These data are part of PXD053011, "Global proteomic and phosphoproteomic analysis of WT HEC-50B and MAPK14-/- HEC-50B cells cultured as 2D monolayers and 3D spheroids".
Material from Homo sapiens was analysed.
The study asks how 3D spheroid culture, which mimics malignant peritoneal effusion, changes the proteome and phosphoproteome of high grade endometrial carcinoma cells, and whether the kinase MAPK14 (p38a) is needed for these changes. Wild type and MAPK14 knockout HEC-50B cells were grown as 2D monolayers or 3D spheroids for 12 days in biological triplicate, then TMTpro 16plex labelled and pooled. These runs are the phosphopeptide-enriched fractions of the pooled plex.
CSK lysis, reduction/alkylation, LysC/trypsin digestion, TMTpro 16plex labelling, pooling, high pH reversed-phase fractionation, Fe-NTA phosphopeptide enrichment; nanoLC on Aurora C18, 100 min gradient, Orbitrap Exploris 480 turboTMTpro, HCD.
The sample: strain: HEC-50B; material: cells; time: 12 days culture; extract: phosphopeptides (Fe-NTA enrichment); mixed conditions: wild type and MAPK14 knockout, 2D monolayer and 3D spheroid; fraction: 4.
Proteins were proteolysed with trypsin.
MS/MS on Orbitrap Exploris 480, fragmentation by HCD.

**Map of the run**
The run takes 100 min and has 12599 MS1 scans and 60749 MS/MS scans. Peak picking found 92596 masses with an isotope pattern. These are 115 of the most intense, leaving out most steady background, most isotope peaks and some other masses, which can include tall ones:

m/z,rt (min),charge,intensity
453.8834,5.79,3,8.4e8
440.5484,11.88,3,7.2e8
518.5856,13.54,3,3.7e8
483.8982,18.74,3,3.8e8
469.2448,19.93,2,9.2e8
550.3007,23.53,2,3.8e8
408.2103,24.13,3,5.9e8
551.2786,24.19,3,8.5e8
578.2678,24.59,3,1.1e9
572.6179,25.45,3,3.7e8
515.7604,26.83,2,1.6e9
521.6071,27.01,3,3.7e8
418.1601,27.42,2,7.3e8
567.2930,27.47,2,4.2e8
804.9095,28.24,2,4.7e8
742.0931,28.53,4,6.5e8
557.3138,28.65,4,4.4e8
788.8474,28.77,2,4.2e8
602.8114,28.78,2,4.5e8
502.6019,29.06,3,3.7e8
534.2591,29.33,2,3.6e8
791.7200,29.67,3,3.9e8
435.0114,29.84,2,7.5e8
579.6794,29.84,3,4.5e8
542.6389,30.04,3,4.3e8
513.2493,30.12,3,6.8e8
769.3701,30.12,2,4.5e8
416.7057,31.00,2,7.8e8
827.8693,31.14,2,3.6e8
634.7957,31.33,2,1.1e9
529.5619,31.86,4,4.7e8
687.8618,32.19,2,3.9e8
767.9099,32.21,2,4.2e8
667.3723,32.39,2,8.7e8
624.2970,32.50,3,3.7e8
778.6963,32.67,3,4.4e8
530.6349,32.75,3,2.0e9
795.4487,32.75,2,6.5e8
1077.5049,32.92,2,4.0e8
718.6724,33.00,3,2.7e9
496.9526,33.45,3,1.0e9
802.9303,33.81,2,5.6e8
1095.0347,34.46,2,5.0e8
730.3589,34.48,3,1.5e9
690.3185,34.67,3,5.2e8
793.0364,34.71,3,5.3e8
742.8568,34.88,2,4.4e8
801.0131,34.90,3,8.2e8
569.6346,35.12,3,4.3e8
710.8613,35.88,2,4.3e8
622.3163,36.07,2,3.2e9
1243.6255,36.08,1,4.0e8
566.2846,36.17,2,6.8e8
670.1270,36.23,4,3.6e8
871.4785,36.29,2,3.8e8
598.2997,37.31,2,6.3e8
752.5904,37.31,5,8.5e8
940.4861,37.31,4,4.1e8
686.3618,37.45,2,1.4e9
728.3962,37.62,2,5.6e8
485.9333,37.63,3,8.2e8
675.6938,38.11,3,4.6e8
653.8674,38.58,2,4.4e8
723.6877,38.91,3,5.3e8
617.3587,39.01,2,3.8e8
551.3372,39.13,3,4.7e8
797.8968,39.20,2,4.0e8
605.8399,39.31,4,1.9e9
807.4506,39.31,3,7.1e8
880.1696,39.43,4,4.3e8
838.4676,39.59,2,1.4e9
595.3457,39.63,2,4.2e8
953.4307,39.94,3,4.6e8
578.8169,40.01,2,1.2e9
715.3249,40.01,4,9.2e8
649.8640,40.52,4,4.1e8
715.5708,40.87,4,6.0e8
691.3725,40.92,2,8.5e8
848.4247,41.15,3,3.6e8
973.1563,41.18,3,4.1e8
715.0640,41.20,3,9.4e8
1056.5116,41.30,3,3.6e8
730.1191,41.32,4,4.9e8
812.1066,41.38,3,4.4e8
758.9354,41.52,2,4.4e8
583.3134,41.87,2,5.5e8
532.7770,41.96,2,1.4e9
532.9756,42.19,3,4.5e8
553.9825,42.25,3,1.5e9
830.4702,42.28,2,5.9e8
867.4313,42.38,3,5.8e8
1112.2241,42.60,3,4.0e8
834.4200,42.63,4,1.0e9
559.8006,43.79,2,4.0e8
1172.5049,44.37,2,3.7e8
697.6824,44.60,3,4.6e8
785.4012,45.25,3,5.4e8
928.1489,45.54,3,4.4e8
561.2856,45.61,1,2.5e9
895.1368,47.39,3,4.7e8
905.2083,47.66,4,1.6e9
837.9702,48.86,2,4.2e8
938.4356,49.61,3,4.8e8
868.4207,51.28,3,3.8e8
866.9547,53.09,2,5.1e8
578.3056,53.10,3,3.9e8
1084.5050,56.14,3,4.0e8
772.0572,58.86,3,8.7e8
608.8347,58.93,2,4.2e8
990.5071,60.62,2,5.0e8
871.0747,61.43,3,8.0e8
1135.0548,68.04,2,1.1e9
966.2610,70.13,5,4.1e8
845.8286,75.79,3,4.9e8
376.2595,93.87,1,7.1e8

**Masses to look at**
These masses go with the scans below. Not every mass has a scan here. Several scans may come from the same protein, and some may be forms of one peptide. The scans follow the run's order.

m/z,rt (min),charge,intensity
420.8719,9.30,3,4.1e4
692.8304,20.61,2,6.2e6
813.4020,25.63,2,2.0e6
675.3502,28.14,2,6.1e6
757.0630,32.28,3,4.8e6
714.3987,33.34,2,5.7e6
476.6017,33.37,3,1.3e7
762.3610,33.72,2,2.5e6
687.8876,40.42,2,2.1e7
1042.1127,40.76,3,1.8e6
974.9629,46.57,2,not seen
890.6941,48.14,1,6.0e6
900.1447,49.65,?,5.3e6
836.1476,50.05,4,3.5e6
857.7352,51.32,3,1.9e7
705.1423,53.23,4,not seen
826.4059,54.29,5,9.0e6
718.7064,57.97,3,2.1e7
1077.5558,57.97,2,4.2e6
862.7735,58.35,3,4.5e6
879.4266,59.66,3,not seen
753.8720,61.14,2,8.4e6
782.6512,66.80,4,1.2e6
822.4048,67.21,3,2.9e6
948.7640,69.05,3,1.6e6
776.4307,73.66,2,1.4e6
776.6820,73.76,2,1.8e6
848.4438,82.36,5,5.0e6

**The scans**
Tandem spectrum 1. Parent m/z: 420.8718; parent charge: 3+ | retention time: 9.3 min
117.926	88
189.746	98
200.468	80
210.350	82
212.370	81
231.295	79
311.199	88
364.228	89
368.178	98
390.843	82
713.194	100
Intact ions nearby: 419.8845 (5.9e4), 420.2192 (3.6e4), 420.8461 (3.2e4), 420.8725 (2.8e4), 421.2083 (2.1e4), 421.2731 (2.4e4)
Ranked matches: unidentified

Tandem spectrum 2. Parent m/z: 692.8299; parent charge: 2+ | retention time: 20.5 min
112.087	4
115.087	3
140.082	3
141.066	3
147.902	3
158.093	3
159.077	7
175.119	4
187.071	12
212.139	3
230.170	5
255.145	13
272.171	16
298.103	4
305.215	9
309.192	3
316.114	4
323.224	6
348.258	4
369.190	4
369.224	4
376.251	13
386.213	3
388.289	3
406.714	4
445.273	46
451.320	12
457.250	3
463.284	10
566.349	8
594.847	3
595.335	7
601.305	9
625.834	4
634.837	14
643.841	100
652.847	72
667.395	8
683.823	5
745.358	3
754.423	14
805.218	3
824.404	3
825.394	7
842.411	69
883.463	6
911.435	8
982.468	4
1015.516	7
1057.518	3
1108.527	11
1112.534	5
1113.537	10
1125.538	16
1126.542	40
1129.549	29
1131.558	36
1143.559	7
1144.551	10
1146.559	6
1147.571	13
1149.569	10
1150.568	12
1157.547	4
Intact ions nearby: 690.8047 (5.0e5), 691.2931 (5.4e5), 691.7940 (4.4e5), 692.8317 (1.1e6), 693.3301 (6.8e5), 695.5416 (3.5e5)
Ranked matches:
  (+304.21)-AS(+79.97)PGSGSANPR - confident
Ion assignments: 175.119 is y(1); 272.171 is y(2); 386.213 is y(3); 457.250 is y(4); 601.305 is y(6); 745.358 is y(8); 842.411 is y(9); 376.251 is b(1); 158.093 is y(1)-NH3; 255.145 is y(2)-NH3; 369.190 is y(3)-NH3; 824.404 is y(9)-H2O; 911.435 is y(10)-H3PO4; 445.273 is b(2)-H3PO4; 1015.516 is b(9)-H3PO4; 348.258 is a(1); 643.841 is precursor-H3PO4^2; 683.823 is precursor-H2O^2; 141.066 is internal SA-H2O; 159.077 is internal SA; 112.087 is immonium R-NH3; 305.215 is whole tag

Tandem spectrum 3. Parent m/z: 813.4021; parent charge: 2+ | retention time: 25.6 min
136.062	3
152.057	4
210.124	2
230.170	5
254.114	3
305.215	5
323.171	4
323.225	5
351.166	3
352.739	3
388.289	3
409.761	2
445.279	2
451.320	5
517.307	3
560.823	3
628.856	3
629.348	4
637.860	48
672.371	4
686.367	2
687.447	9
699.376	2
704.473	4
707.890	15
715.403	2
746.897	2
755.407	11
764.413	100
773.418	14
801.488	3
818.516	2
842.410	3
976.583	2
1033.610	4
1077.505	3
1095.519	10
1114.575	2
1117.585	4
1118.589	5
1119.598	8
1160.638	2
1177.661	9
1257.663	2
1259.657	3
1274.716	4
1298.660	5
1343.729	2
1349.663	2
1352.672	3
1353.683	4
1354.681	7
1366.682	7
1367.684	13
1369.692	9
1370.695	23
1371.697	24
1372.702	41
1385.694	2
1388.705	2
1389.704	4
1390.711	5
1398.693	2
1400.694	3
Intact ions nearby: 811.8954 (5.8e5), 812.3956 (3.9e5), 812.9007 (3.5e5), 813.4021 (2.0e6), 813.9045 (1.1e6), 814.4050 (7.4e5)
Ranked matches:
  (+42.01)-AAS(+79.97)PGSGSANPRK(+304.21) - confident
Ion assignments: 451.320 is y(1); 704.473 is y(3); 818.516 is y(4); 976.583 is y(6); 1033.610 is y(7); 517.307 is y(7)^2; 560.823 is y(8)^2; 1177.661 is y(9); 1274.716 is y(10); 637.860 is y(10)^2; 687.447 is y(3)-NH3; 801.488 is y(4)-NH3; 1160.638 is y(9)-NH3; 628.856 is y(10)-H2O^2; 629.348 is y(10)-NH3^2; 1343.729 is y(11)-H3PO4; 672.371 is y(11)-H3PO4^2; 707.890 is y(12)-H3PO4^2; 254.114 is b(3)-H3PO4; 351.166 is b(4)-H3PO4; 1077.505 is b(12)-H3PO4; 764.413 is precursor-H3PO4^2; 305.215 is whole tag

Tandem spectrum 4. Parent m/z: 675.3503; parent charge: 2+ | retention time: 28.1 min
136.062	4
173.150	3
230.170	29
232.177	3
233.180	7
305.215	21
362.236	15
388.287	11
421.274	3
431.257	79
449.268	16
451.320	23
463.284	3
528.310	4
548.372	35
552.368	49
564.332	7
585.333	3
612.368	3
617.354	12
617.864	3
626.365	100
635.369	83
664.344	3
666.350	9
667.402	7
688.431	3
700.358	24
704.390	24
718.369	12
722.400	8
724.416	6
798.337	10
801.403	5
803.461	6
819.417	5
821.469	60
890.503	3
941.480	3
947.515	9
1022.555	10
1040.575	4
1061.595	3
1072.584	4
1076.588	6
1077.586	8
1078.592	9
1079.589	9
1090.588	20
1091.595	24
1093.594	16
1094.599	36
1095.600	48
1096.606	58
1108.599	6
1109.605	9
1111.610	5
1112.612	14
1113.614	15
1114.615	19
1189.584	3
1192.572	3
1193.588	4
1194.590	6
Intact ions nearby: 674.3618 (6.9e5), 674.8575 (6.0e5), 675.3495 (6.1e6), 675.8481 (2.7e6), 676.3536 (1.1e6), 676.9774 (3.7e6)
Ranked matches:
  (+304.21)-GS(+79.97)PGDTK(+304.21) - confident
Ion assignments: 451.320 is y(1); 552.368 is y(2); 724.416 is y(4); 821.469 is y(5); 362.236 is b(1); 798.337 is b(5); 803.461 is y(5)-H2O; 431.257 is b(2)-H3PO4; 528.310 is b(3)-H3PO4; 585.333 is b(4)-H3PO4; 700.358 is b(5)-H3PO4; 801.403 is b(6)-H3PO4; 626.365 is precursor-H3PO4^2; 666.350 is precursor-H2O^2; 305.215 is whole tag

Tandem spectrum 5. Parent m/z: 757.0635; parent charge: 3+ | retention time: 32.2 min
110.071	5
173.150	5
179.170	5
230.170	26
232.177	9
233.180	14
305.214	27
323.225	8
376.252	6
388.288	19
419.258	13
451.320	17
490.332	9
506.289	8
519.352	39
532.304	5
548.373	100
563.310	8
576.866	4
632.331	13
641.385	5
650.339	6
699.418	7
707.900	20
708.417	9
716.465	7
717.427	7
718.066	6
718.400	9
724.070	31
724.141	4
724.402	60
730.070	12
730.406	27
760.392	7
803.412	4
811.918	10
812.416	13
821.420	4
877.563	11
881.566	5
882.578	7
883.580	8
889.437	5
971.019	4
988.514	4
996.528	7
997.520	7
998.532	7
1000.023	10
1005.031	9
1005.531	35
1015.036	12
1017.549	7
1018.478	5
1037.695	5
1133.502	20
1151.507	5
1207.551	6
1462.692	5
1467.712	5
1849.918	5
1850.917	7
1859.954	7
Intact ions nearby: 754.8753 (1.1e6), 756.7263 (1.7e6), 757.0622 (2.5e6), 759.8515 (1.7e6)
Ranked matches:
  (+304.21)-NSGS(+79.97)QEEDGK(+304.21)PK(+304.21) selected as M+1 - confident
Ion assignments: 451.320 is y(1); 548.373 is y(2); 1037.695 is y(4); 519.352 is y(4)^2; 576.866 is y(5)^2; 641.385 is y(6)^2; 1849.918 is y(11); 419.258 is b(1); 506.289 is b(2); 563.310 is b(3); 632.331 is b(4)-H3PO4; 760.392 is b(5)-H3PO4; 889.437 is b(6)-H3PO4; 1018.478 is b(7)-H3PO4; 1133.502 is b(8)-H3PO4; 811.918 is b(10)-H3PO4^2; 724.070 is precursor-H3PO4^3; 305.214 is whole tag; 724.402 is precursor-H3PO4^3 isotope; 812.416 is b(10)-H3PO4^2 isotope; 1850.917 is y(11) isotope

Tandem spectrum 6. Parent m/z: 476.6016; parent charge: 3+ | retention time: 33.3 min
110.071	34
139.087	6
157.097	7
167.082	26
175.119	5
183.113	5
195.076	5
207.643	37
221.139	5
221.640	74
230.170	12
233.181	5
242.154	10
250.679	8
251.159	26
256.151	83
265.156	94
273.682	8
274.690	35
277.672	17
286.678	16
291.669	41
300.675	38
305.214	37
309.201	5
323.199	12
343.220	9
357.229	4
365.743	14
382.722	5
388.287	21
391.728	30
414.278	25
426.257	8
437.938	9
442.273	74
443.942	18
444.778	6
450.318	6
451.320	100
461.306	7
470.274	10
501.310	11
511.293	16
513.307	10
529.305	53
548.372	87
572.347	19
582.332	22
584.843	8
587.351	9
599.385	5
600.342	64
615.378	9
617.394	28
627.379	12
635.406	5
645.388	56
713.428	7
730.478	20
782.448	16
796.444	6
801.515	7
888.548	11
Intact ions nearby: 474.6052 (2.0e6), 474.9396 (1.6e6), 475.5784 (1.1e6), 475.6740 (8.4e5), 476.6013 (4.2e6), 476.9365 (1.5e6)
Ranked matches:
  (+304.21)-HSAIS(+79.97)PK(+304.21) - confident
Ion assignments: 451.320 is y(1); 548.372 is y(2); 274.690 is y(2)^2; 442.273 is b(1); 221.640 is b(1)^2; 529.305 is b(2); 265.156 is b(2)^2; 600.342 is b(3); 300.675 is b(3)^2; 713.428 is b(4); 617.394 is y(3)-H3PO4; 309.201 is y(3)-H3PO4^2; 730.478 is y(4)-H3PO4; 365.743 is y(4)-H3PO4^2; 801.515 is y(5)-H3PO4; 888.548 is y(6)-H3PO4; 444.778 is y(6)-H3PO4^2; 511.293 is b(2)-H2O; 256.151 is b(2)-H2O^2; 582.332 is b(3)-H2O; 291.669 is b(3)-H2O^2; 782.448 is b(5)-H3PO4; 391.728 is b(5)-H3PO4^2; 414.278 is a(1); 501.310 is a(2); 572.347 is a(3); 443.942 is precursor-H3PO4^3; 110.071 is immonium H; 305.214 is whole tag

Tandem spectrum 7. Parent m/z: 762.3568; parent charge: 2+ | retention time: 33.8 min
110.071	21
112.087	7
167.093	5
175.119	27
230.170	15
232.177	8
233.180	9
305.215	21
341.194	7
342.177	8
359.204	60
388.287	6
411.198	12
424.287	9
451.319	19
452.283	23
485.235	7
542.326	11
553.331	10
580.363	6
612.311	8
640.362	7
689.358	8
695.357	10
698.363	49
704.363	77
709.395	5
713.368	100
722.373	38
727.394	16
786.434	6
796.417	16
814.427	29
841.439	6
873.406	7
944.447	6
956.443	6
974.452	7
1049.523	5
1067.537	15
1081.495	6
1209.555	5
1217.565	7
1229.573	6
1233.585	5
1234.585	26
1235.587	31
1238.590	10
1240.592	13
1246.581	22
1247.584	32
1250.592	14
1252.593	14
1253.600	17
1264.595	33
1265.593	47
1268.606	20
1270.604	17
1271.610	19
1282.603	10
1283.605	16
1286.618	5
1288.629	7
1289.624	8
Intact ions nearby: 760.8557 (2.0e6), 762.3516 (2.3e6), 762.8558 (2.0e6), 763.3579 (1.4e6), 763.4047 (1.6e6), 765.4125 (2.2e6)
Ranked matches:
  (+304.21)-FTSSSPSS(+79.97)PSR - fairly confident
  (+304.21)-FTSSSPS(+79.97)SPSR - doubtful
Ion assignments (best match): 175.119 is y(1); 359.204 is y(3); 452.283 is b(1); 553.331 is b(2); 640.362 is b(3); 727.394 is b(4); 814.427 is b(5); 341.194 is y(3)-H2O; 342.177 is y(3)-NH3; 612.311 is y(6)-H3PO4; 873.406 is y(9)-H3PO4; 974.452 is y(10)-H3PO4; 796.417 is b(5)-H2O; 1067.537 is b(8)-H3PO4; 424.287 is a(1); 786.434 is a(5); 713.368 is precursor-H3PO4^2; 112.087 is immonium R-NH3; 305.215 is whole tag

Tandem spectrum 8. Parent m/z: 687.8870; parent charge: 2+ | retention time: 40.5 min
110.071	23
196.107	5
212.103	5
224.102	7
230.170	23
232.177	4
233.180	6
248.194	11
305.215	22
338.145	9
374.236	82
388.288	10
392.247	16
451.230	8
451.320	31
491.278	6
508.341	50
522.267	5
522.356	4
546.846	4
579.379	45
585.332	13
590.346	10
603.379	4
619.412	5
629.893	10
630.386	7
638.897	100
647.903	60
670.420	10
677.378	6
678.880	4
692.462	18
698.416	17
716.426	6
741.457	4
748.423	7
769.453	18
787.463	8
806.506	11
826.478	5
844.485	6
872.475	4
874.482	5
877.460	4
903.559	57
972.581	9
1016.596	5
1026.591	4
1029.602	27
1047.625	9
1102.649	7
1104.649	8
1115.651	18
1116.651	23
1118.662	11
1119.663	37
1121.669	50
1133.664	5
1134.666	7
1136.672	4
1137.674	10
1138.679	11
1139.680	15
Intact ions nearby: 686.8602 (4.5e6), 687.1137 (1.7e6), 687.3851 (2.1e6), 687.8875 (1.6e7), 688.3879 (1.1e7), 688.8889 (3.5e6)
Ranked matches:
  (+304.21)-S(+79.97)PNLAGK(+304.21) - confident
Ion assignments: 451.320 is y(1); 508.341 is y(2); 579.379 is y(3); 692.462 is y(4); 806.506 is y(5); 903.559 is y(6); 585.332 is b(3)-H3PO4; 698.416 is b(4)-H3PO4; 769.453 is b(5)-H3PO4; 826.478 is b(6)-H3PO4; 638.897 is precursor-H3PO4^2; 678.880 is precursor-H2O^2; 305.215 is whole tag

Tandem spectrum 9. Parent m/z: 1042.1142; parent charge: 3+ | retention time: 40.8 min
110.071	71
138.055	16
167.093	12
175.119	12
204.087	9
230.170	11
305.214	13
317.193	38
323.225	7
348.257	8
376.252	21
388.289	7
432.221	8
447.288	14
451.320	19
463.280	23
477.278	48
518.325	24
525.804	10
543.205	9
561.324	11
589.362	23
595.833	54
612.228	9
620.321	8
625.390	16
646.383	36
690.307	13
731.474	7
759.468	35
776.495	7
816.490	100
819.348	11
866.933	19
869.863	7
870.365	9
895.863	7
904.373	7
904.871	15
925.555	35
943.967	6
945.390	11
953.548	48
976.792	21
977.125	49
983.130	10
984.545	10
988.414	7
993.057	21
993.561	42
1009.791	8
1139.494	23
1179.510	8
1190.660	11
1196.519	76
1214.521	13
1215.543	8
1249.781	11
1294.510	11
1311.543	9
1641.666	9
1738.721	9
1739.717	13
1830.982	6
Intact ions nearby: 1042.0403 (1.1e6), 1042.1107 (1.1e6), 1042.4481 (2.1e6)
Ranked matches:
  (+304.21)-AAAAGLGHPAS(+79.97)PGGSEDGPPGS(+79.97)EEEDAAR - confident
Ion assignments: 175.119 is y(1); 317.193 is y(3); 432.221 is y(4); 690.307 is y(6); 819.348 is y(7); 376.252 is b(1); 447.288 is b(2); 518.325 is b(3); 589.362 is b(4); 646.383 is b(5); 759.468 is b(6); 816.490 is b(7); 953.548 is b(8); 477.278 is b(8)^2; 525.804 is b(9)^2; 561.324 is b(10)^2; 945.390 is y(9)-H3PO4; 1139.494 is y(11)-H3PO4; 1196.519 is y(12)-H3PO4; 1311.543 is y(13)-H3PO4; 1641.666 is y(17)-H3PO4; 1738.721 is y(18)-H3PO4; 869.863 is y(18)-H3PO4^2; 1190.660 is b(11)-H3PO4; 595.833 is b(11)-H3PO4^2; 866.933 is b(17)-H3PO4^2; 943.967 is b(19)-H3PO4^2; 348.257 is a(1); 731.474 is a(6); 925.555 is a(8); 543.205 is internal PGGSED; 110.071 is immonium H; 305.214 is whole tag; 870.365 is y(18)-H3PO4^2 isotope; 1739.717 is y(18)-H3PO4 isotope

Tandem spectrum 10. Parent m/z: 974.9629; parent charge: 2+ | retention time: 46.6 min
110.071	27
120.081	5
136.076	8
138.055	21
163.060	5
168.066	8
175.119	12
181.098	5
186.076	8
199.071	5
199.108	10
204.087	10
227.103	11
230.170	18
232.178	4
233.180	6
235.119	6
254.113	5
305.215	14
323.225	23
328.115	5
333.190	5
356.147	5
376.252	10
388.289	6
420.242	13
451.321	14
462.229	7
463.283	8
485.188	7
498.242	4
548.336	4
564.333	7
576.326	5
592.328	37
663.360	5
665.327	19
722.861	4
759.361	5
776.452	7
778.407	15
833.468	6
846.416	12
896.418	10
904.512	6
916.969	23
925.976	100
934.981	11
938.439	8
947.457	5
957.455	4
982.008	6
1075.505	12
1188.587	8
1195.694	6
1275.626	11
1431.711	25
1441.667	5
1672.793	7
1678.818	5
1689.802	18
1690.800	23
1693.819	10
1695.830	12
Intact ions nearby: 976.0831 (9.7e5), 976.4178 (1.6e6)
Ranked matches:
  (+304.21)-DGVSLGAVS(+79.97)STEEASR - tentative
  (+304.21)-DGVSLGAVSS(+79.97)TEEASR - tentative
  (+304.21)-DGVSLGAVSST(+79.97)EEASR - doubtful
Ion assignments (best match): 175.119 is y(1); 333.190 is y(3); 462.229 is y(4); 420.242 is b(1); 576.326 is b(3); 663.360 is b(4); 776.452 is b(5); 833.468 is b(6); 904.512 is b(7); 947.457 is y(9)-H3PO4; 1075.505 is y(11)-H3PO4; 1188.587 is y(12)-H3PO4; 1275.626 is y(13)-H3PO4; 1431.711 is y(15)-H3PO4; 548.336 is a(3); 925.976 is precursor-H3PO4^2; 305.215 is whole tag

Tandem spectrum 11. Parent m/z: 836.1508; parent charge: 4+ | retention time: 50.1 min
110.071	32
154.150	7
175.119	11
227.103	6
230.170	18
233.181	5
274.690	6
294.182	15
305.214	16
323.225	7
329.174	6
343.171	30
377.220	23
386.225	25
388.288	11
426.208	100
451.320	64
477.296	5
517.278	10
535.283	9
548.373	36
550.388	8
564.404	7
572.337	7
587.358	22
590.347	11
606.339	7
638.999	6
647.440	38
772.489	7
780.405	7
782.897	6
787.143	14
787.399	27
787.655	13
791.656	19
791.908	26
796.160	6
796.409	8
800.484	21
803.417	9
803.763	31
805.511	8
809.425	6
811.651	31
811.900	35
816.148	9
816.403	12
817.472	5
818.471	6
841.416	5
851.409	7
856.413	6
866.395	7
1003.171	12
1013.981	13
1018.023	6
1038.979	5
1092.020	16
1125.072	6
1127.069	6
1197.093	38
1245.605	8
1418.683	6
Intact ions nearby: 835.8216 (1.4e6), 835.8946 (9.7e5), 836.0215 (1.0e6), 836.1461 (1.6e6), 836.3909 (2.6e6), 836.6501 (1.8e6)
Ranked matches:
  (+304.21)-GRS(+79.97)PS(+79.97)PIGVGSEMC(+57.02)REEGGEGTPVK(+304.21) - fairly confident
Ion assignments: 451.320 is y(1); 550.388 is y(2); 647.440 is y(3); 805.511 is y(5); 1013.981 is y(16)^2; 1092.020 is y(18)^2; 1197.093 is y(20)^2; 343.171 is b(3)^2; 587.358 is b(3)-H3PO4; 294.182 is b(3)-H3PO4^2; 851.409 is b(5)-H3PO4; 426.208 is b(5)-H3PO4^2; 811.651 is precursor-H3PO4^4; 305.214 is whole tag; 811.900 is precursor-H3PO4^4 isotope

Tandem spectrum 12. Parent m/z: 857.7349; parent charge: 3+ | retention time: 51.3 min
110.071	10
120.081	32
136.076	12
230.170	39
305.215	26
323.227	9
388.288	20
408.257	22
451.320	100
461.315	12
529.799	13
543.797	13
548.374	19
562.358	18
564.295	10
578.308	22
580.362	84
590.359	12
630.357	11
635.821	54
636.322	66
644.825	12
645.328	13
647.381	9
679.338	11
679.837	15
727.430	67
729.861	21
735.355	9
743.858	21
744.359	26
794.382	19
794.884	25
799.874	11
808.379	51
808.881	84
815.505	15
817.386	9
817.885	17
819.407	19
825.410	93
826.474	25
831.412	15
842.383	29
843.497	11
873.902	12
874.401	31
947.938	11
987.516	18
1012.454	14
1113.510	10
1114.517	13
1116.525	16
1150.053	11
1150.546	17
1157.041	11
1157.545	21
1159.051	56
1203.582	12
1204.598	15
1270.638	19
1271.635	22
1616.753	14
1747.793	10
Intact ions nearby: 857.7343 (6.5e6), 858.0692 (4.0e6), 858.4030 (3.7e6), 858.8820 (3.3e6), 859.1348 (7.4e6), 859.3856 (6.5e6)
Ranked matches:
  (+304.21)-REGPVGGES(+79.97)DSEEMFEK(+304.21) - confident
Ion assignments: 451.320 is y(1); 580.362 is y(2); 727.430 is y(3); 987.516 is y(5); 1203.582 is y(7); 461.315 is b(1); 590.359 is b(2); 647.381 is b(3); 843.497 is b(5); 543.797 is b(8)^2; 630.357 is b(3)-NH3; 826.474 is b(5)-NH3; 578.308 is b(9)-H3PO4^2; 1270.638 is b(10)-H3PO4; 635.821 is b(10)-H3PO4^2; 679.338 is b(11)-H3PO4^2; 743.858 is b(12)-H3PO4^2; 808.379 is b(13)-H3PO4^2; 873.902 is b(14)-H3PO4^2; 562.358 is a(2); 815.505 is a(5); 120.081 is immonium F; 305.215 is whole tag; 636.322 is b(10)-H3PO4^2 isotope; 679.837 is b(11)-H3PO4^2 isotope; 744.359 is b(12)-H3PO4^2 isotope; 808.881 is b(13)-H3PO4^2 isotope; 1271.635 is b(10)-H3PO4 isotope

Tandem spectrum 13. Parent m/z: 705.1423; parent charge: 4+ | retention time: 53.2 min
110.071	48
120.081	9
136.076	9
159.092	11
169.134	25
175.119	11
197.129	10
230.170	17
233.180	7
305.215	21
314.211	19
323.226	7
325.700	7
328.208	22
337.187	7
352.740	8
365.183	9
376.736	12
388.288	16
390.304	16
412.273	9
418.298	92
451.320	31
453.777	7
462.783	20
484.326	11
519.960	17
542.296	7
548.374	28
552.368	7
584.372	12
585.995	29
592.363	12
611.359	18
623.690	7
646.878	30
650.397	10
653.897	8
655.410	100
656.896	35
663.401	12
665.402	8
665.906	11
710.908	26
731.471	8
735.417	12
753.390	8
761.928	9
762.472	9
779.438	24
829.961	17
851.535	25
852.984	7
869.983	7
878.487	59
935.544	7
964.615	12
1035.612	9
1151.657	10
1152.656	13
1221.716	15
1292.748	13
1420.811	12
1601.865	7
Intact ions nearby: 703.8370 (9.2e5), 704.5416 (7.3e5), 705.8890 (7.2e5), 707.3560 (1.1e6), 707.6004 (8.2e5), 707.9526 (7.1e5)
Ranked matches:
  (+304.21)-IPS(+79.97)APVIPTHQASVTTERPK(+304.21) - confident
Ion assignments: 451.320 is y(1); 548.374 is y(2); 352.740 is y(3)^2; 1035.612 is y(6); 1221.716 is y(8); 611.359 is y(8)^2; 1292.748 is y(9); 646.878 is y(9)^2; 1420.811 is y(10); 710.908 is y(10)^2; 779.438 is y(11)^2; 519.960 is y(11)^3; 829.961 is y(12)^2; 878.487 is y(13)^2; 585.995 is y(13)^3; 623.690 is y(14)^3; 418.298 is b(1); 753.390 is b(4); 584.372 is b(3)-H3PO4; 655.410 is b(4)-H3PO4; 851.535 is b(6)-H3PO4; 964.615 is b(7)-H3PO4; 650.397 is b(10)-H3PO4^2; 390.304 is a(1); 169.134 is internal PV-CO; 197.129 is internal PV; 110.071 is immonium H; 305.215 is whole tag

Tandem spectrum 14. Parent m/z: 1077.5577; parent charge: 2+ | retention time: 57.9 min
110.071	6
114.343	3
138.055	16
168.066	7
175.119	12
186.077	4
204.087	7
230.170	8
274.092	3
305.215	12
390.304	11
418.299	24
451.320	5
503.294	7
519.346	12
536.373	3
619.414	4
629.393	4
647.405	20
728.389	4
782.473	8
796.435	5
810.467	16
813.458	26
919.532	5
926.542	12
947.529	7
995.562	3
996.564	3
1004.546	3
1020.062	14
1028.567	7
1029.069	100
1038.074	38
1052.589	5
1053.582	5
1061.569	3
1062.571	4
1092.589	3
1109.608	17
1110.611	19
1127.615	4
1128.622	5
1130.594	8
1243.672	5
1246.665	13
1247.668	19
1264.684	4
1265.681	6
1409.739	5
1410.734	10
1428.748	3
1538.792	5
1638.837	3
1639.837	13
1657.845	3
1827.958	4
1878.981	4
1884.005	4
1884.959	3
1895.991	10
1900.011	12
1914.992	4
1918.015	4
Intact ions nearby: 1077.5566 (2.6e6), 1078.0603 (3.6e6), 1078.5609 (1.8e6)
Ranked matches:
  (+304.21)-LTQYHGGS(+79.97)LPNVSQLR - confident
Ion assignments: 175.119 is y(1); 503.294 is y(4); 813.458 is y(7); 926.542 is y(8); 418.299 is b(1); 519.346 is b(2); 647.405 is b(3); 810.467 is b(4); 947.529 is b(5); 1004.546 is b(6); 1061.569 is b(7); 796.435 is y(7)-NH3; 995.562 is y(9)-H3PO4; 1052.589 is y(10)-H3PO4; 1109.608 is y(11)-H3PO4; 1246.665 is y(12)-H3PO4; 1409.739 is y(13)-H3PO4; 1638.837 is y(15)-H3PO4; 629.393 is b(3)-H2O; 1130.594 is b(8)-H3PO4; 1243.672 is b(9)-H3PO4; 390.304 is a(1); 619.414 is a(3); 782.473 is a(4); 919.532 is a(5); 1028.567 is precursor-H3PO4^2; 110.071 is immonium H; 305.215 is whole tag; 996.564 is y(9)-H3PO4 isotope; 1110.611 is y(11)-H3PO4 isotope; 1247.668 is y(12)-H3PO4 isotope

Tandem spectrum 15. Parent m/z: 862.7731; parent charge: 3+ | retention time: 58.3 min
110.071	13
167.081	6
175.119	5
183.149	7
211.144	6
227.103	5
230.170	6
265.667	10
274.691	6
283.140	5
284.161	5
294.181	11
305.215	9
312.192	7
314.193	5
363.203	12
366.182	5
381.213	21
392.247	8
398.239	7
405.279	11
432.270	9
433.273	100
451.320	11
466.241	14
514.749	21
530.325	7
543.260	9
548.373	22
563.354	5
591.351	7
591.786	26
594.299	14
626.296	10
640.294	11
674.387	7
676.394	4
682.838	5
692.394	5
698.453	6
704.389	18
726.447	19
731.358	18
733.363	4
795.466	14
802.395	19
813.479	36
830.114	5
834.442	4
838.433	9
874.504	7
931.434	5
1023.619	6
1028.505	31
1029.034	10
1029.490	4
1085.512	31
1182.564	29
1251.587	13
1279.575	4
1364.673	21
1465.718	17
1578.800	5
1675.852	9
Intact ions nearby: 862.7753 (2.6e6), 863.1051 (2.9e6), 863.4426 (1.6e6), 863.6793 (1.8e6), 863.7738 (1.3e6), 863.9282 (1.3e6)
Ranked matches:
  (+304.21)-QPPVSPLTLS(+79.97)PGPEAHQGFSR - confident
Ion assignments: 175.119 is y(1); 466.241 is y(4); 594.299 is y(5); 731.358 is y(6); 366.182 is y(6)^2; 802.395 is y(7); 931.434 is y(8); 514.749 is y(9)^2; 1085.512 is y(10); 543.260 is y(10)^2; 1182.564 is y(11); 591.786 is y(11)^2; 433.273 is b(1); 530.325 is b(2); 726.447 is b(4); 813.479 is b(5); 1023.619 is b(7); 1251.587 is y(12)-H3PO4; 626.296 is y(12)-H3PO4^2; 1364.673 is y(13)-H3PO4; 682.838 is y(13)-H3PO4^2; 1465.718 is y(14)-H3PO4; 733.363 is y(14)-H3PO4^2; 1578.800 is y(15)-H3PO4; 1675.852 is y(16)-H3PO4; 838.433 is y(16)-H3PO4^2; 795.466 is b(5)-H2O; 405.279 is a(1); 698.453 is a(4); 830.114 is precursor-H3PO4^3; 183.149 is internal PL-CO; 211.144 is internal PL; 227.103 is internal PE; 284.161 is internal PVS; 294.181 is internal PPV; 312.192 is internal PLT; 381.213 is internal PPVS; 591.351 is internal PPVSPL; 110.071 is immonium H; 305.215 is whole tag

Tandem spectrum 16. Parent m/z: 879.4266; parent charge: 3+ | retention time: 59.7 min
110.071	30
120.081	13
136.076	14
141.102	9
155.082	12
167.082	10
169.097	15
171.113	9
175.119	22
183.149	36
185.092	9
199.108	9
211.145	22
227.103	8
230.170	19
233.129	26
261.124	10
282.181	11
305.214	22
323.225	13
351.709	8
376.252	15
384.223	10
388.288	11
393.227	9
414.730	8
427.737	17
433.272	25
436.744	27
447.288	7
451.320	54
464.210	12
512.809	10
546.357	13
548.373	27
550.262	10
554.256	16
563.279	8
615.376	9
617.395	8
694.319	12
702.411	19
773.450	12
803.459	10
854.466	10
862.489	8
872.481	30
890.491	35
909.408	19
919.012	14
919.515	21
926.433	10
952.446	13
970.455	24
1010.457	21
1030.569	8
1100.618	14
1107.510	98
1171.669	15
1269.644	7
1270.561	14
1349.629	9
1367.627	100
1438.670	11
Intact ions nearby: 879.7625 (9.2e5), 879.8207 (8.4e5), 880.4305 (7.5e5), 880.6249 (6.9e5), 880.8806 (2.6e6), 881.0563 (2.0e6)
Ranked matches:
  (+304.21)-QLS(+79.97)STSPLAPYPTSQMVSSDR - leaning
  (+304.21)-QLSS(+79.97)TSPLAPYPTSQMVSSDR - doubtful
Ion assignments (best match): 175.119 is y(1); 464.210 is y(4); 563.279 is y(5); 694.319 is y(6); 909.408 is y(8); 1010.457 is y(9); 1107.510 is y(10); 554.256 is y(10)^2; 1367.627 is y(12); 1438.670 is y(13); 433.272 is b(1); 546.357 is b(2); 1269.644 is b(9); 615.376 is b(3)-H3PO4; 702.411 is b(4)-H3PO4; 803.459 is b(5)-H3PO4; 890.491 is b(6)-H3PO4; 970.455 is b(6)-H2O; 1100.618 is b(8)-H3PO4; 1171.669 is b(9)-H3PO4; 141.102 is internal AP-CO; 167.082 is internal SP-H2O; 169.097 is internal AP; 171.113 is internal PT-CO; 183.149 is internal PL-CO; 185.092 is internal SP; 199.108 is internal PT; 211.145 is internal PL; 233.129 is internal PY-CO; 261.124 is internal PY; 282.181 is internal PLA; 136.076 is immonium Y; 305.214 is whole tag

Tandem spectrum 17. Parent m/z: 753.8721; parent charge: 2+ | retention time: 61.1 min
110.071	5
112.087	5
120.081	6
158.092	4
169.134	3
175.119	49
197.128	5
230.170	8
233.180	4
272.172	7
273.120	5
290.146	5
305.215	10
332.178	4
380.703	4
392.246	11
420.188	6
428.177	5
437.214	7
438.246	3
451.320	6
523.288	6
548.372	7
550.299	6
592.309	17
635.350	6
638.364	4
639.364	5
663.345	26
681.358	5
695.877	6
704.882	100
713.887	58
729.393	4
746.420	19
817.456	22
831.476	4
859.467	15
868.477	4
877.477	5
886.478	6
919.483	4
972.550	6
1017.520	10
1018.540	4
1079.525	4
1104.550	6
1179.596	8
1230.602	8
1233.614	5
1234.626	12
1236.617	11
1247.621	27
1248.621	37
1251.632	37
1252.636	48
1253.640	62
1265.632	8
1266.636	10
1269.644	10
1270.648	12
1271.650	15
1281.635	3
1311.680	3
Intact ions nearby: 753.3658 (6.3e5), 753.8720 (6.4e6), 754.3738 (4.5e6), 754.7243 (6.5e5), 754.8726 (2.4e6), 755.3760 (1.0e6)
Ranked matches:
  (+304.21)-SMS(+79.97)APVIFDR - confident
Ion assignments: 175.119 is y(1); 290.146 is y(2); 437.214 is y(3); 550.299 is y(4); 746.420 is y(6); 817.456 is y(7); 392.246 is b(1); 523.288 is b(2); 158.092 is y(1)-NH3; 273.120 is y(2)-NH3; 420.188 is y(3)-NH3; 729.393 is y(6)-NH3; 886.478 is y(8)-H3PO4; 1017.520 is y(9)-H3PO4; 592.309 is b(3)-H3PO4; 663.345 is b(4)-H3PO4; 859.467 is b(6)-H3PO4; 972.550 is b(7)-H3PO4; 704.882 is precursor-H3PO4^2; 169.134 is internal PV-CO; 197.128 is internal PV; 112.087 is immonium R-NH3; 120.081 is immonium F; 305.215 is whole tag

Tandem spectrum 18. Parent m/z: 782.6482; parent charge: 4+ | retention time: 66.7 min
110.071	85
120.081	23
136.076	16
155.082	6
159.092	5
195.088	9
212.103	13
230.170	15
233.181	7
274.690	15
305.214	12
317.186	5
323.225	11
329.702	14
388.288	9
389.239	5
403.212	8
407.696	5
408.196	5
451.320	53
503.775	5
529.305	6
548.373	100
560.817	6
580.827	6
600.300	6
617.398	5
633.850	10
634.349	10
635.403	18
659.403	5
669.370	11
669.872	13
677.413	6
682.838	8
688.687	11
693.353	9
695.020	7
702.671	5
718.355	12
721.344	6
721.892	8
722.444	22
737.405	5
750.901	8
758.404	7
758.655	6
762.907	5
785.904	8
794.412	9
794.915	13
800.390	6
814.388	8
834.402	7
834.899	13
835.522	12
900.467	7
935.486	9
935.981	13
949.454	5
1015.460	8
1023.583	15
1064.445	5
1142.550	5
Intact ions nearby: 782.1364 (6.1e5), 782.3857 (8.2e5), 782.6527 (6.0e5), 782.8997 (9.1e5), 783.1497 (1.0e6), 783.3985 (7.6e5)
Ranked matches:
  (+304.21)-RQS(+79.97)FGGSLFAYSPGGAHGMLSSPK(+304.21) - fairly confident
  (+304.21)-RQSFGGS(+79.97)LFAYSPGGAHGMLSSPK(+304.21) - doubtful
Ion assignments (best match): 451.320 is y(1); 548.373 is y(2); 274.690 is y(2)^2; 635.403 is y(3); 722.444 is y(4); 835.522 is y(5); 1023.583 is y(7); 580.827 is y(8)^2; 721.892 is y(12)^2; 682.838 is b(9)^2; 718.355 is b(10)^2; 721.344 is b(18)^3; 617.398 is y(3)-H2O; 329.702 is b(3)-H3PO4^2; 503.775 is b(7)-H3PO4^2; 600.300 is b(8)-H2O^2; 633.850 is b(9)-H3PO4^2; 669.370 is b(10)-H3PO4^2; 750.901 is b(11)-H3PO4^2; 794.412 is b(12)-H3PO4^2; 834.402 is b(12)-H2O^2; 834.899 is b(12)-NH3^2; 935.486 is b(16)-H3PO4^2; 155.082 is internal PG; 195.088 is internal HG; 212.103 is internal PGG; 110.071 is immonium H; 120.081 is immonium F; 136.076 is immonium Y; 305.214 is whole tag; 634.349 is b(9)-H3PO4^2 isotope; 669.872 is b(10)-H3PO4^2 isotope; 794.915 is b(12)-H3PO4^2 isotope; 935.981 is b(16)-H3PO4^2 isotope

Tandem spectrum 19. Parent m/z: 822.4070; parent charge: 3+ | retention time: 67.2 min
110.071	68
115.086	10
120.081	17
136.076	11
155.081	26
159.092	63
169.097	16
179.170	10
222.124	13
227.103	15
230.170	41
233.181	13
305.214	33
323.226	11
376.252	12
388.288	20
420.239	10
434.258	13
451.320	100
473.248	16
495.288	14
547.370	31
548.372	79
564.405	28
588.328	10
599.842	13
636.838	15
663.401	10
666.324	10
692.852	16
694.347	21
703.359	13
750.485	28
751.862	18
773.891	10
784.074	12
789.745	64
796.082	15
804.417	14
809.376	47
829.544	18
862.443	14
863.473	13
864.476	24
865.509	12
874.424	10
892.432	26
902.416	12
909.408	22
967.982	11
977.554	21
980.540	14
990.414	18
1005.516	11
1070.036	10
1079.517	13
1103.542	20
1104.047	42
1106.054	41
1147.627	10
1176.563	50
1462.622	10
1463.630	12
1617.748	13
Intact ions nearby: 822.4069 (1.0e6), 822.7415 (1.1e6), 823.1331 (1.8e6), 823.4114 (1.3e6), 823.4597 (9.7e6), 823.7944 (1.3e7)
Ranked matches:
  (+304.21)-EGSSRPVWS(+79.97)DDDWLK(+304.21) - tentative
  (+304.21)-EGS(+79.97)SRPVWSDDDWLK(+304.21) - doubtful
  (+304.21)-EGSS(+79.97)RPVWSDDDWLK(+304.21) - doubtful
Ion assignments (best match): 451.320 is y(1); 564.405 is y(2); 750.485 is y(3); 865.509 is y(4); 980.540 is y(5); 434.258 is b(1); 773.891 is y(10)-H3PO4^2; 892.432 is y(11)-NH3^2; 804.417 is b(5)-NH3; 636.838 is b(9)-H3PO4^2; 694.347 is b(10)-H3PO4^2; 751.862 is b(11)-H3PO4^2; 1617.748 is b(12)-H3PO4; 809.376 is b(12)-H3PO4^2; 902.416 is b(13)-H3PO4^2; 789.745 is precursor-H3PO4^3; 159.092 is immonium W; 305.214 is whole tag

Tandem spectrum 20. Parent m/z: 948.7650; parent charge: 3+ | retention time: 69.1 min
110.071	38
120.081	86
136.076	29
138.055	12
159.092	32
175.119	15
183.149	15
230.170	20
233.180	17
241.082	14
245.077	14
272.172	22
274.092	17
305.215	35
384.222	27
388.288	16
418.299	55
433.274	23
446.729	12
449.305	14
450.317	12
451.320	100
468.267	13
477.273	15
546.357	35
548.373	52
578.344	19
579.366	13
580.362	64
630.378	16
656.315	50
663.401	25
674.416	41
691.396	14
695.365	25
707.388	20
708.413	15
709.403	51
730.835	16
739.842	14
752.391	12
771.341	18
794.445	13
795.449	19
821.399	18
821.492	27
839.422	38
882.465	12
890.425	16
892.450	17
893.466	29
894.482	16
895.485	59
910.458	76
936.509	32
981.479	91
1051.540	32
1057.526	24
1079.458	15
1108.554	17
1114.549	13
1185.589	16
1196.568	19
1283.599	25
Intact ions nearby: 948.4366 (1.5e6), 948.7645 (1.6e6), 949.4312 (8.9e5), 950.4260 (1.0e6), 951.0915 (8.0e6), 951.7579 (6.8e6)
Ranked matches:
  (+304.21)-QFDGSAFGANYSSQPLDES(+79.97)WPR selected as M+1 - confident
Ion assignments: 175.119 is y(1); 272.172 is y(2); 1079.458 is y(8); 433.274 is b(1); 695.365 is b(3); 752.391 is b(4); 839.422 is b(5); 910.458 is b(6); 1057.526 is b(7); 1114.549 is b(8); 1185.589 is b(9); 656.315 is y(5)-H3PO4; 771.341 is y(6)-H3PO4; 981.479 is y(8)-H3PO4; 1196.568 is y(10)-H3PO4; 1283.599 is y(11)-H3PO4; 892.450 is b(6)-H2O; 882.465 is a(6); 120.081 is immonium F; 136.076 is immonium Y; 159.092 is immonium W; 305.215 is whole tag

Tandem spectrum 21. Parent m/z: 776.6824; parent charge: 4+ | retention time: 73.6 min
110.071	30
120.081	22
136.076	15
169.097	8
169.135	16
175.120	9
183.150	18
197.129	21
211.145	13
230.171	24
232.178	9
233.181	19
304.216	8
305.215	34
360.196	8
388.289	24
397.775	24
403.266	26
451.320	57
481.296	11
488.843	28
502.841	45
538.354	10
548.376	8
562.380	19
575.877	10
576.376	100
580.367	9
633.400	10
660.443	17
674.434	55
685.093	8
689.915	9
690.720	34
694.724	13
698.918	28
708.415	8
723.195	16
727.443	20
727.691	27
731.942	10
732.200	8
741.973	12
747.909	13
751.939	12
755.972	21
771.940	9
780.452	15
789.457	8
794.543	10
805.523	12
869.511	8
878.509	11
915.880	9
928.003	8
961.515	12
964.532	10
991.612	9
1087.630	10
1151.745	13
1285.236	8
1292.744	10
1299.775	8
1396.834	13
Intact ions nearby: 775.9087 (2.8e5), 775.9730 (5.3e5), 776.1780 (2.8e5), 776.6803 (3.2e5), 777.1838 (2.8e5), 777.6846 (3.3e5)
Ranked matches:
  (+304.21)-GK(+304.21)PIFPVYPLVGS(+79.97)SS(+79.97)PTRK(+304.21) selected as M+1 - leaning
  (+304.21)-GK(+304.21)PIFPVYPLVGS(+79.97)S(+79.97)SPTRK(+304.21) selected as M+1 - doubtful
  (+304.21)-GK(+304.21)PIFPVYPLVGSS(+79.97)S(+79.97)PTRK(+304.21) selected as M+1 - doubtful
Ion assignments (best match): 451.320 is y(1); 304.216 is y(2)^2; 805.523 is y(4); 403.266 is y(4)^2; 794.543 is b(2); 397.775 is b(2)^2; 502.841 is b(4)^2; 1151.745 is b(5); 576.376 is b(5)^2; 674.434 is b(7)^2; 755.972 is b(8)^2; 481.296 is y(6)-H3PO4^2; 747.909 is y(11)-H3PO4^2; 751.939 is precursor-H3PO4^4; 771.940 is precursor-H2O^4; 169.135 is internal PV-CO; 183.150 is internal PI-CO; 197.129 is internal PV; 211.145 is internal PI; 360.196 is internal PVY; 120.081 is immonium F; 136.076 is immonium Y; 305.215 is whole tag

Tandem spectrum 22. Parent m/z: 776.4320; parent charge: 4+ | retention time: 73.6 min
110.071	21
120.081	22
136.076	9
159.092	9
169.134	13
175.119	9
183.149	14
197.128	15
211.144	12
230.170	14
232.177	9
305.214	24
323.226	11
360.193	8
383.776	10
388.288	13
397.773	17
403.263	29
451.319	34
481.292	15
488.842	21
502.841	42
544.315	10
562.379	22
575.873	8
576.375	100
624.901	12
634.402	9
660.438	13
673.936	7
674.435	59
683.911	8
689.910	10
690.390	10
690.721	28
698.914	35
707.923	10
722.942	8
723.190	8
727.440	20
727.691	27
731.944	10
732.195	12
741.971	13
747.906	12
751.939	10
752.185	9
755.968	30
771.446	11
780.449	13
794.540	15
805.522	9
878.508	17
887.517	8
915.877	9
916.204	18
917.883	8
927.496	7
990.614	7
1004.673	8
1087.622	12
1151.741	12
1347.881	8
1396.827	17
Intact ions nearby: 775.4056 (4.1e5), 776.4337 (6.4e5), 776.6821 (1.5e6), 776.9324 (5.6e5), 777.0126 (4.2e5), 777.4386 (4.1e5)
Ranked matches:
  (+304.21)-GK(+304.21)PIFPVYPLVGS(+79.97)SS(+79.97)PTRK(+304.21) - leaning
  (+304.21)-GK(+304.21)PIFPVYPLVGS(+79.97)S(+79.97)SPTRK(+304.21) - doubtful
  (+304.21)-GK(+304.21)PIFPVYPLVGSS(+79.97)S(+79.97)PTRK(+304.21) - doubtful
Ion assignments (best match): 451.319 is y(1); 805.522 is y(4); 403.263 is y(4)^2; 794.540 is b(2); 397.773 is b(2)^2; 1004.673 is b(4); 502.841 is b(4)^2; 1151.741 is b(5); 576.375 is b(5)^2; 624.901 is b(6)^2; 674.435 is b(7)^2; 755.968 is b(8)^2; 481.292 is y(6)-H3PO4^2; 747.906 is y(11)-H3PO4^2; 927.496 is y(14)-H3PO4^2; 751.939 is precursor-H3PO4^4; 169.134 is internal PV-CO; 183.149 is internal PI-CO; 197.128 is internal PV; 211.144 is internal PI; 360.193 is internal PVY; 120.081 is immonium F; 136.076 is immonium Y; 305.214 is whole tag; 752.185 is precursor-H3PO4^4 isotope

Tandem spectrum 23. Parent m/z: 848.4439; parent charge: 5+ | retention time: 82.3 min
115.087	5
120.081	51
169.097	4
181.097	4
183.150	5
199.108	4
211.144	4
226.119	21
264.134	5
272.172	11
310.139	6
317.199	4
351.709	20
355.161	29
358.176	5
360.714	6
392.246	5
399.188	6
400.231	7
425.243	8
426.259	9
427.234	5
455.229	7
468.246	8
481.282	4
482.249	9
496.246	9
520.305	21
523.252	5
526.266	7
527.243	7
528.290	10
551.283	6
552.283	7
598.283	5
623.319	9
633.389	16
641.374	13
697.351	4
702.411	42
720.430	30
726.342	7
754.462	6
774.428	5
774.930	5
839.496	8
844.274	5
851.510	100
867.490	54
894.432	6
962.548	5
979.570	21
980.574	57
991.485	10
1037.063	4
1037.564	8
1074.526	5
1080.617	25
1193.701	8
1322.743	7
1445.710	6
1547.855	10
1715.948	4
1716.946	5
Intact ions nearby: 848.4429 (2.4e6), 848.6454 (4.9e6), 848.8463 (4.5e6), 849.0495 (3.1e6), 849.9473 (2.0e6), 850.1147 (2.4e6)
Ranked matches:
  (+304.21)-SQLSFLPTEAQAQVS(+79.97)PPPPYPAPQELTQPLLQQPR - leaning
  (+304.21)-SQLSFLPT(+79.97)EAQAQVSPPPPYPAPQELTQPLLQQPR - doubtful
  (+304.21)-SQLSFLPTEAQAQVSPPPPY(+79.97)PAPQELTQPLLQQPR - doubtful
Ion assignments (best match): 272.172 is y(2); 400.231 is y(3); 528.290 is y(4); 641.374 is y(5); 754.462 is y(6); 851.510 is y(7); 426.259 is y(7)^2; 979.570 is y(8); 1080.617 is y(9); 1193.701 is y(10); 1322.743 is y(11); 1547.855 is y(13); 774.428 is y(13)^2; 1715.948 is y(15); 1037.063 is y(18)^2; 392.246 is b(1); 520.305 is b(2); 633.389 is b(3); 867.490 is b(5); 980.574 is b(6); 702.411 is b(4)-H2O; 839.496 is a(5); 169.097 is internal PA; 181.097 is internal PT-H2O; 183.150 is internal LP-CO; 199.108 is internal PT; 211.144 is internal LP; 226.119 is internal PQ; 355.161 is internal PQE; 358.176 is internal PPY; 399.188 is internal PTEA; 427.234 is internal QAQV; 455.229 is internal PPPY; 468.246 is internal PQEL; 523.252 is internal PAPQE; 526.266 is internal PPYPA; 527.243 is internal PTEAQ; 552.283 is internal PPPPY; 598.283 is internal PTEAQA; 623.319 is internal PPPYPA; 697.351 is internal PQELTQ; 120.081 is immonium F; 774.930 is y(13)^2 isotope; 1037.564 is y(18)^2 isotope; 1716.946 is y(15) isotope

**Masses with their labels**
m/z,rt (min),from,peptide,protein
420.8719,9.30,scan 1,unknown,-
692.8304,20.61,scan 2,(+304.21)-AS(+79.97)PGSGSANPR,CRTC3
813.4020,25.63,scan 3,(+42.01)-AAS(+79.97)PGSGSANPRK(+304.21),CRTC3
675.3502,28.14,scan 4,(+304.21)-GS(+79.97)PGDTK(+304.21),MTCL1
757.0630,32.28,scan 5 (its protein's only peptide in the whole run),(+304.21)-NSGS(+79.97)QEEDGK(+304.21)PK(+304.21) selected as M+1,ZC3H8 (rests on one peptide)
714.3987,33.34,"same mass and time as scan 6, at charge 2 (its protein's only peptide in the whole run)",(+304.21)-HSAIS(+79.97)PK(+304.21),ZC3H8 (rests on one peptide)
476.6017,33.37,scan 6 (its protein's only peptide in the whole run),(+304.21)-HSAIS(+79.97)PK(+304.21),ZC3H8 (rests on one peptide)
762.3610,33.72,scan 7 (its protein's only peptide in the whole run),(+304.21)-FTSSSPSS(+79.97)PSR (site uncertain),SORBS2 (rests on one peptide)
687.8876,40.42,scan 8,(+304.21)-S(+79.97)PNLAGK(+304.21),MTCL1
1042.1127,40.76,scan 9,(+304.21)-AAAAGLGHPAS(+79.97)PGGSEDGPPGS(+79.97)EEEDAAR,ARID3A
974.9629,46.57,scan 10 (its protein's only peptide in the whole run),(+304.21)-DGVSLGAVS(+79.97)STEEASR (site uncertain),SMIM1 (rests on one peptide)
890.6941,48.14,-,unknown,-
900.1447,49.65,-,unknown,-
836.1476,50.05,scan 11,(+304.21)-GRS(+79.97)PS(+79.97)PIGVGSEMC(+57.02)REEGGEGTPVK(+304.21),MTCL1
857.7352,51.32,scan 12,(+304.21)-REGPVGGES(+79.97)DSEEMFEK(+304.21),MTCL1
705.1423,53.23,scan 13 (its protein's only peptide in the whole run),(+304.21)-IPS(+79.97)APVIPTHQASVTTERPK(+304.21),OSBPL7 (rests on one peptide)
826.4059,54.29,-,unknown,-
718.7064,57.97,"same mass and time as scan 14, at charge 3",(+304.21)-LTQYHGGS(+79.97)LPNVSQLR,CRTC3
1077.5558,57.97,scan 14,(+304.21)-LTQYHGGS(+79.97)LPNVSQLR,CRTC3
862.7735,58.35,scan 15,(+304.21)-QPPVSPLTLS(+79.97)PGPEAHQGFSR,CRTC3
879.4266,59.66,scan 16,(+304.21)-QLS(+79.97)STSPLAPYPTSQMVSSDR (site uncertain),CRTC3
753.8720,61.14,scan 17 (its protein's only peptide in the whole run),(+304.21)-SMS(+79.97)APVIFDR,SNX2 (rests on one peptide)
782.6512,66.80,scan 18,(+304.21)-RQS(+79.97)FGGSLFAYSPGGAHGMLSSPK(+304.21) (site uncertain),ARID3A
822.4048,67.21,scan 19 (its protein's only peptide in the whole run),(+304.21)-EGSSRPVWS(+79.97)DDDWLK(+304.21) (site uncertain),PPIE (rests on one peptide)
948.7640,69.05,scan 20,(+304.21)-QFDGSAFGANYSSQPLDES(+79.97)WPR selected as M+1,CRTC3
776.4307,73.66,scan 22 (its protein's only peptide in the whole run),(+304.21)-GK(+304.21)PIFPVYPLVGS(+79.97)SS(+79.97)PTRK(+304.21) (site uncertain),SOWAHB (rests on one peptide)
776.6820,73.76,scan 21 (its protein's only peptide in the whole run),(+304.21)-GK(+304.21)PIFPVYPLVGS(+79.97)SS(+79.97)PTRK(+304.21) selected as M+1 (site uncertain),SOWAHB (rests on one peptide)
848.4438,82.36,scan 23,(+304.21)-SQLSFLPTEAQAQVS(+79.97)PPPPYPAPQELTQPLLQQPR (site uncertain),CRTC3

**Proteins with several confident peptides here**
- Scans 2, 3, 14, 15, 16, 20 and 23: 7 peptides of CREB-regulated transcription coactivator 3 (CRTC3, Q6UUV7). These scans cover residues 2-14, 55-70, 117-138 and 387-463 of its 619 residues.
- Scans 4, 8, 11 and 12: 4 peptides of Microtubule cross-linking factor 1 (MTCL1, Q9Y4B5). These scans cover residues 77-83, 768-784, 1540-1546 and 1810-1834 of its 1905 residues.
- Scans 5 and 6: 2 peptides of Zinc finger CCCH domain-containing protein 8 (ZC3H8, Q8N5P1). These scans cover residues 55-61 and 162-173 of its 291 residues.
- Scans 9 and 18: 2 peptides of AT-rich interactive domain-containing protein 3A (ARID3A, Q99856). These scans cover residues 67-95 and 351-374 of its 593 residues.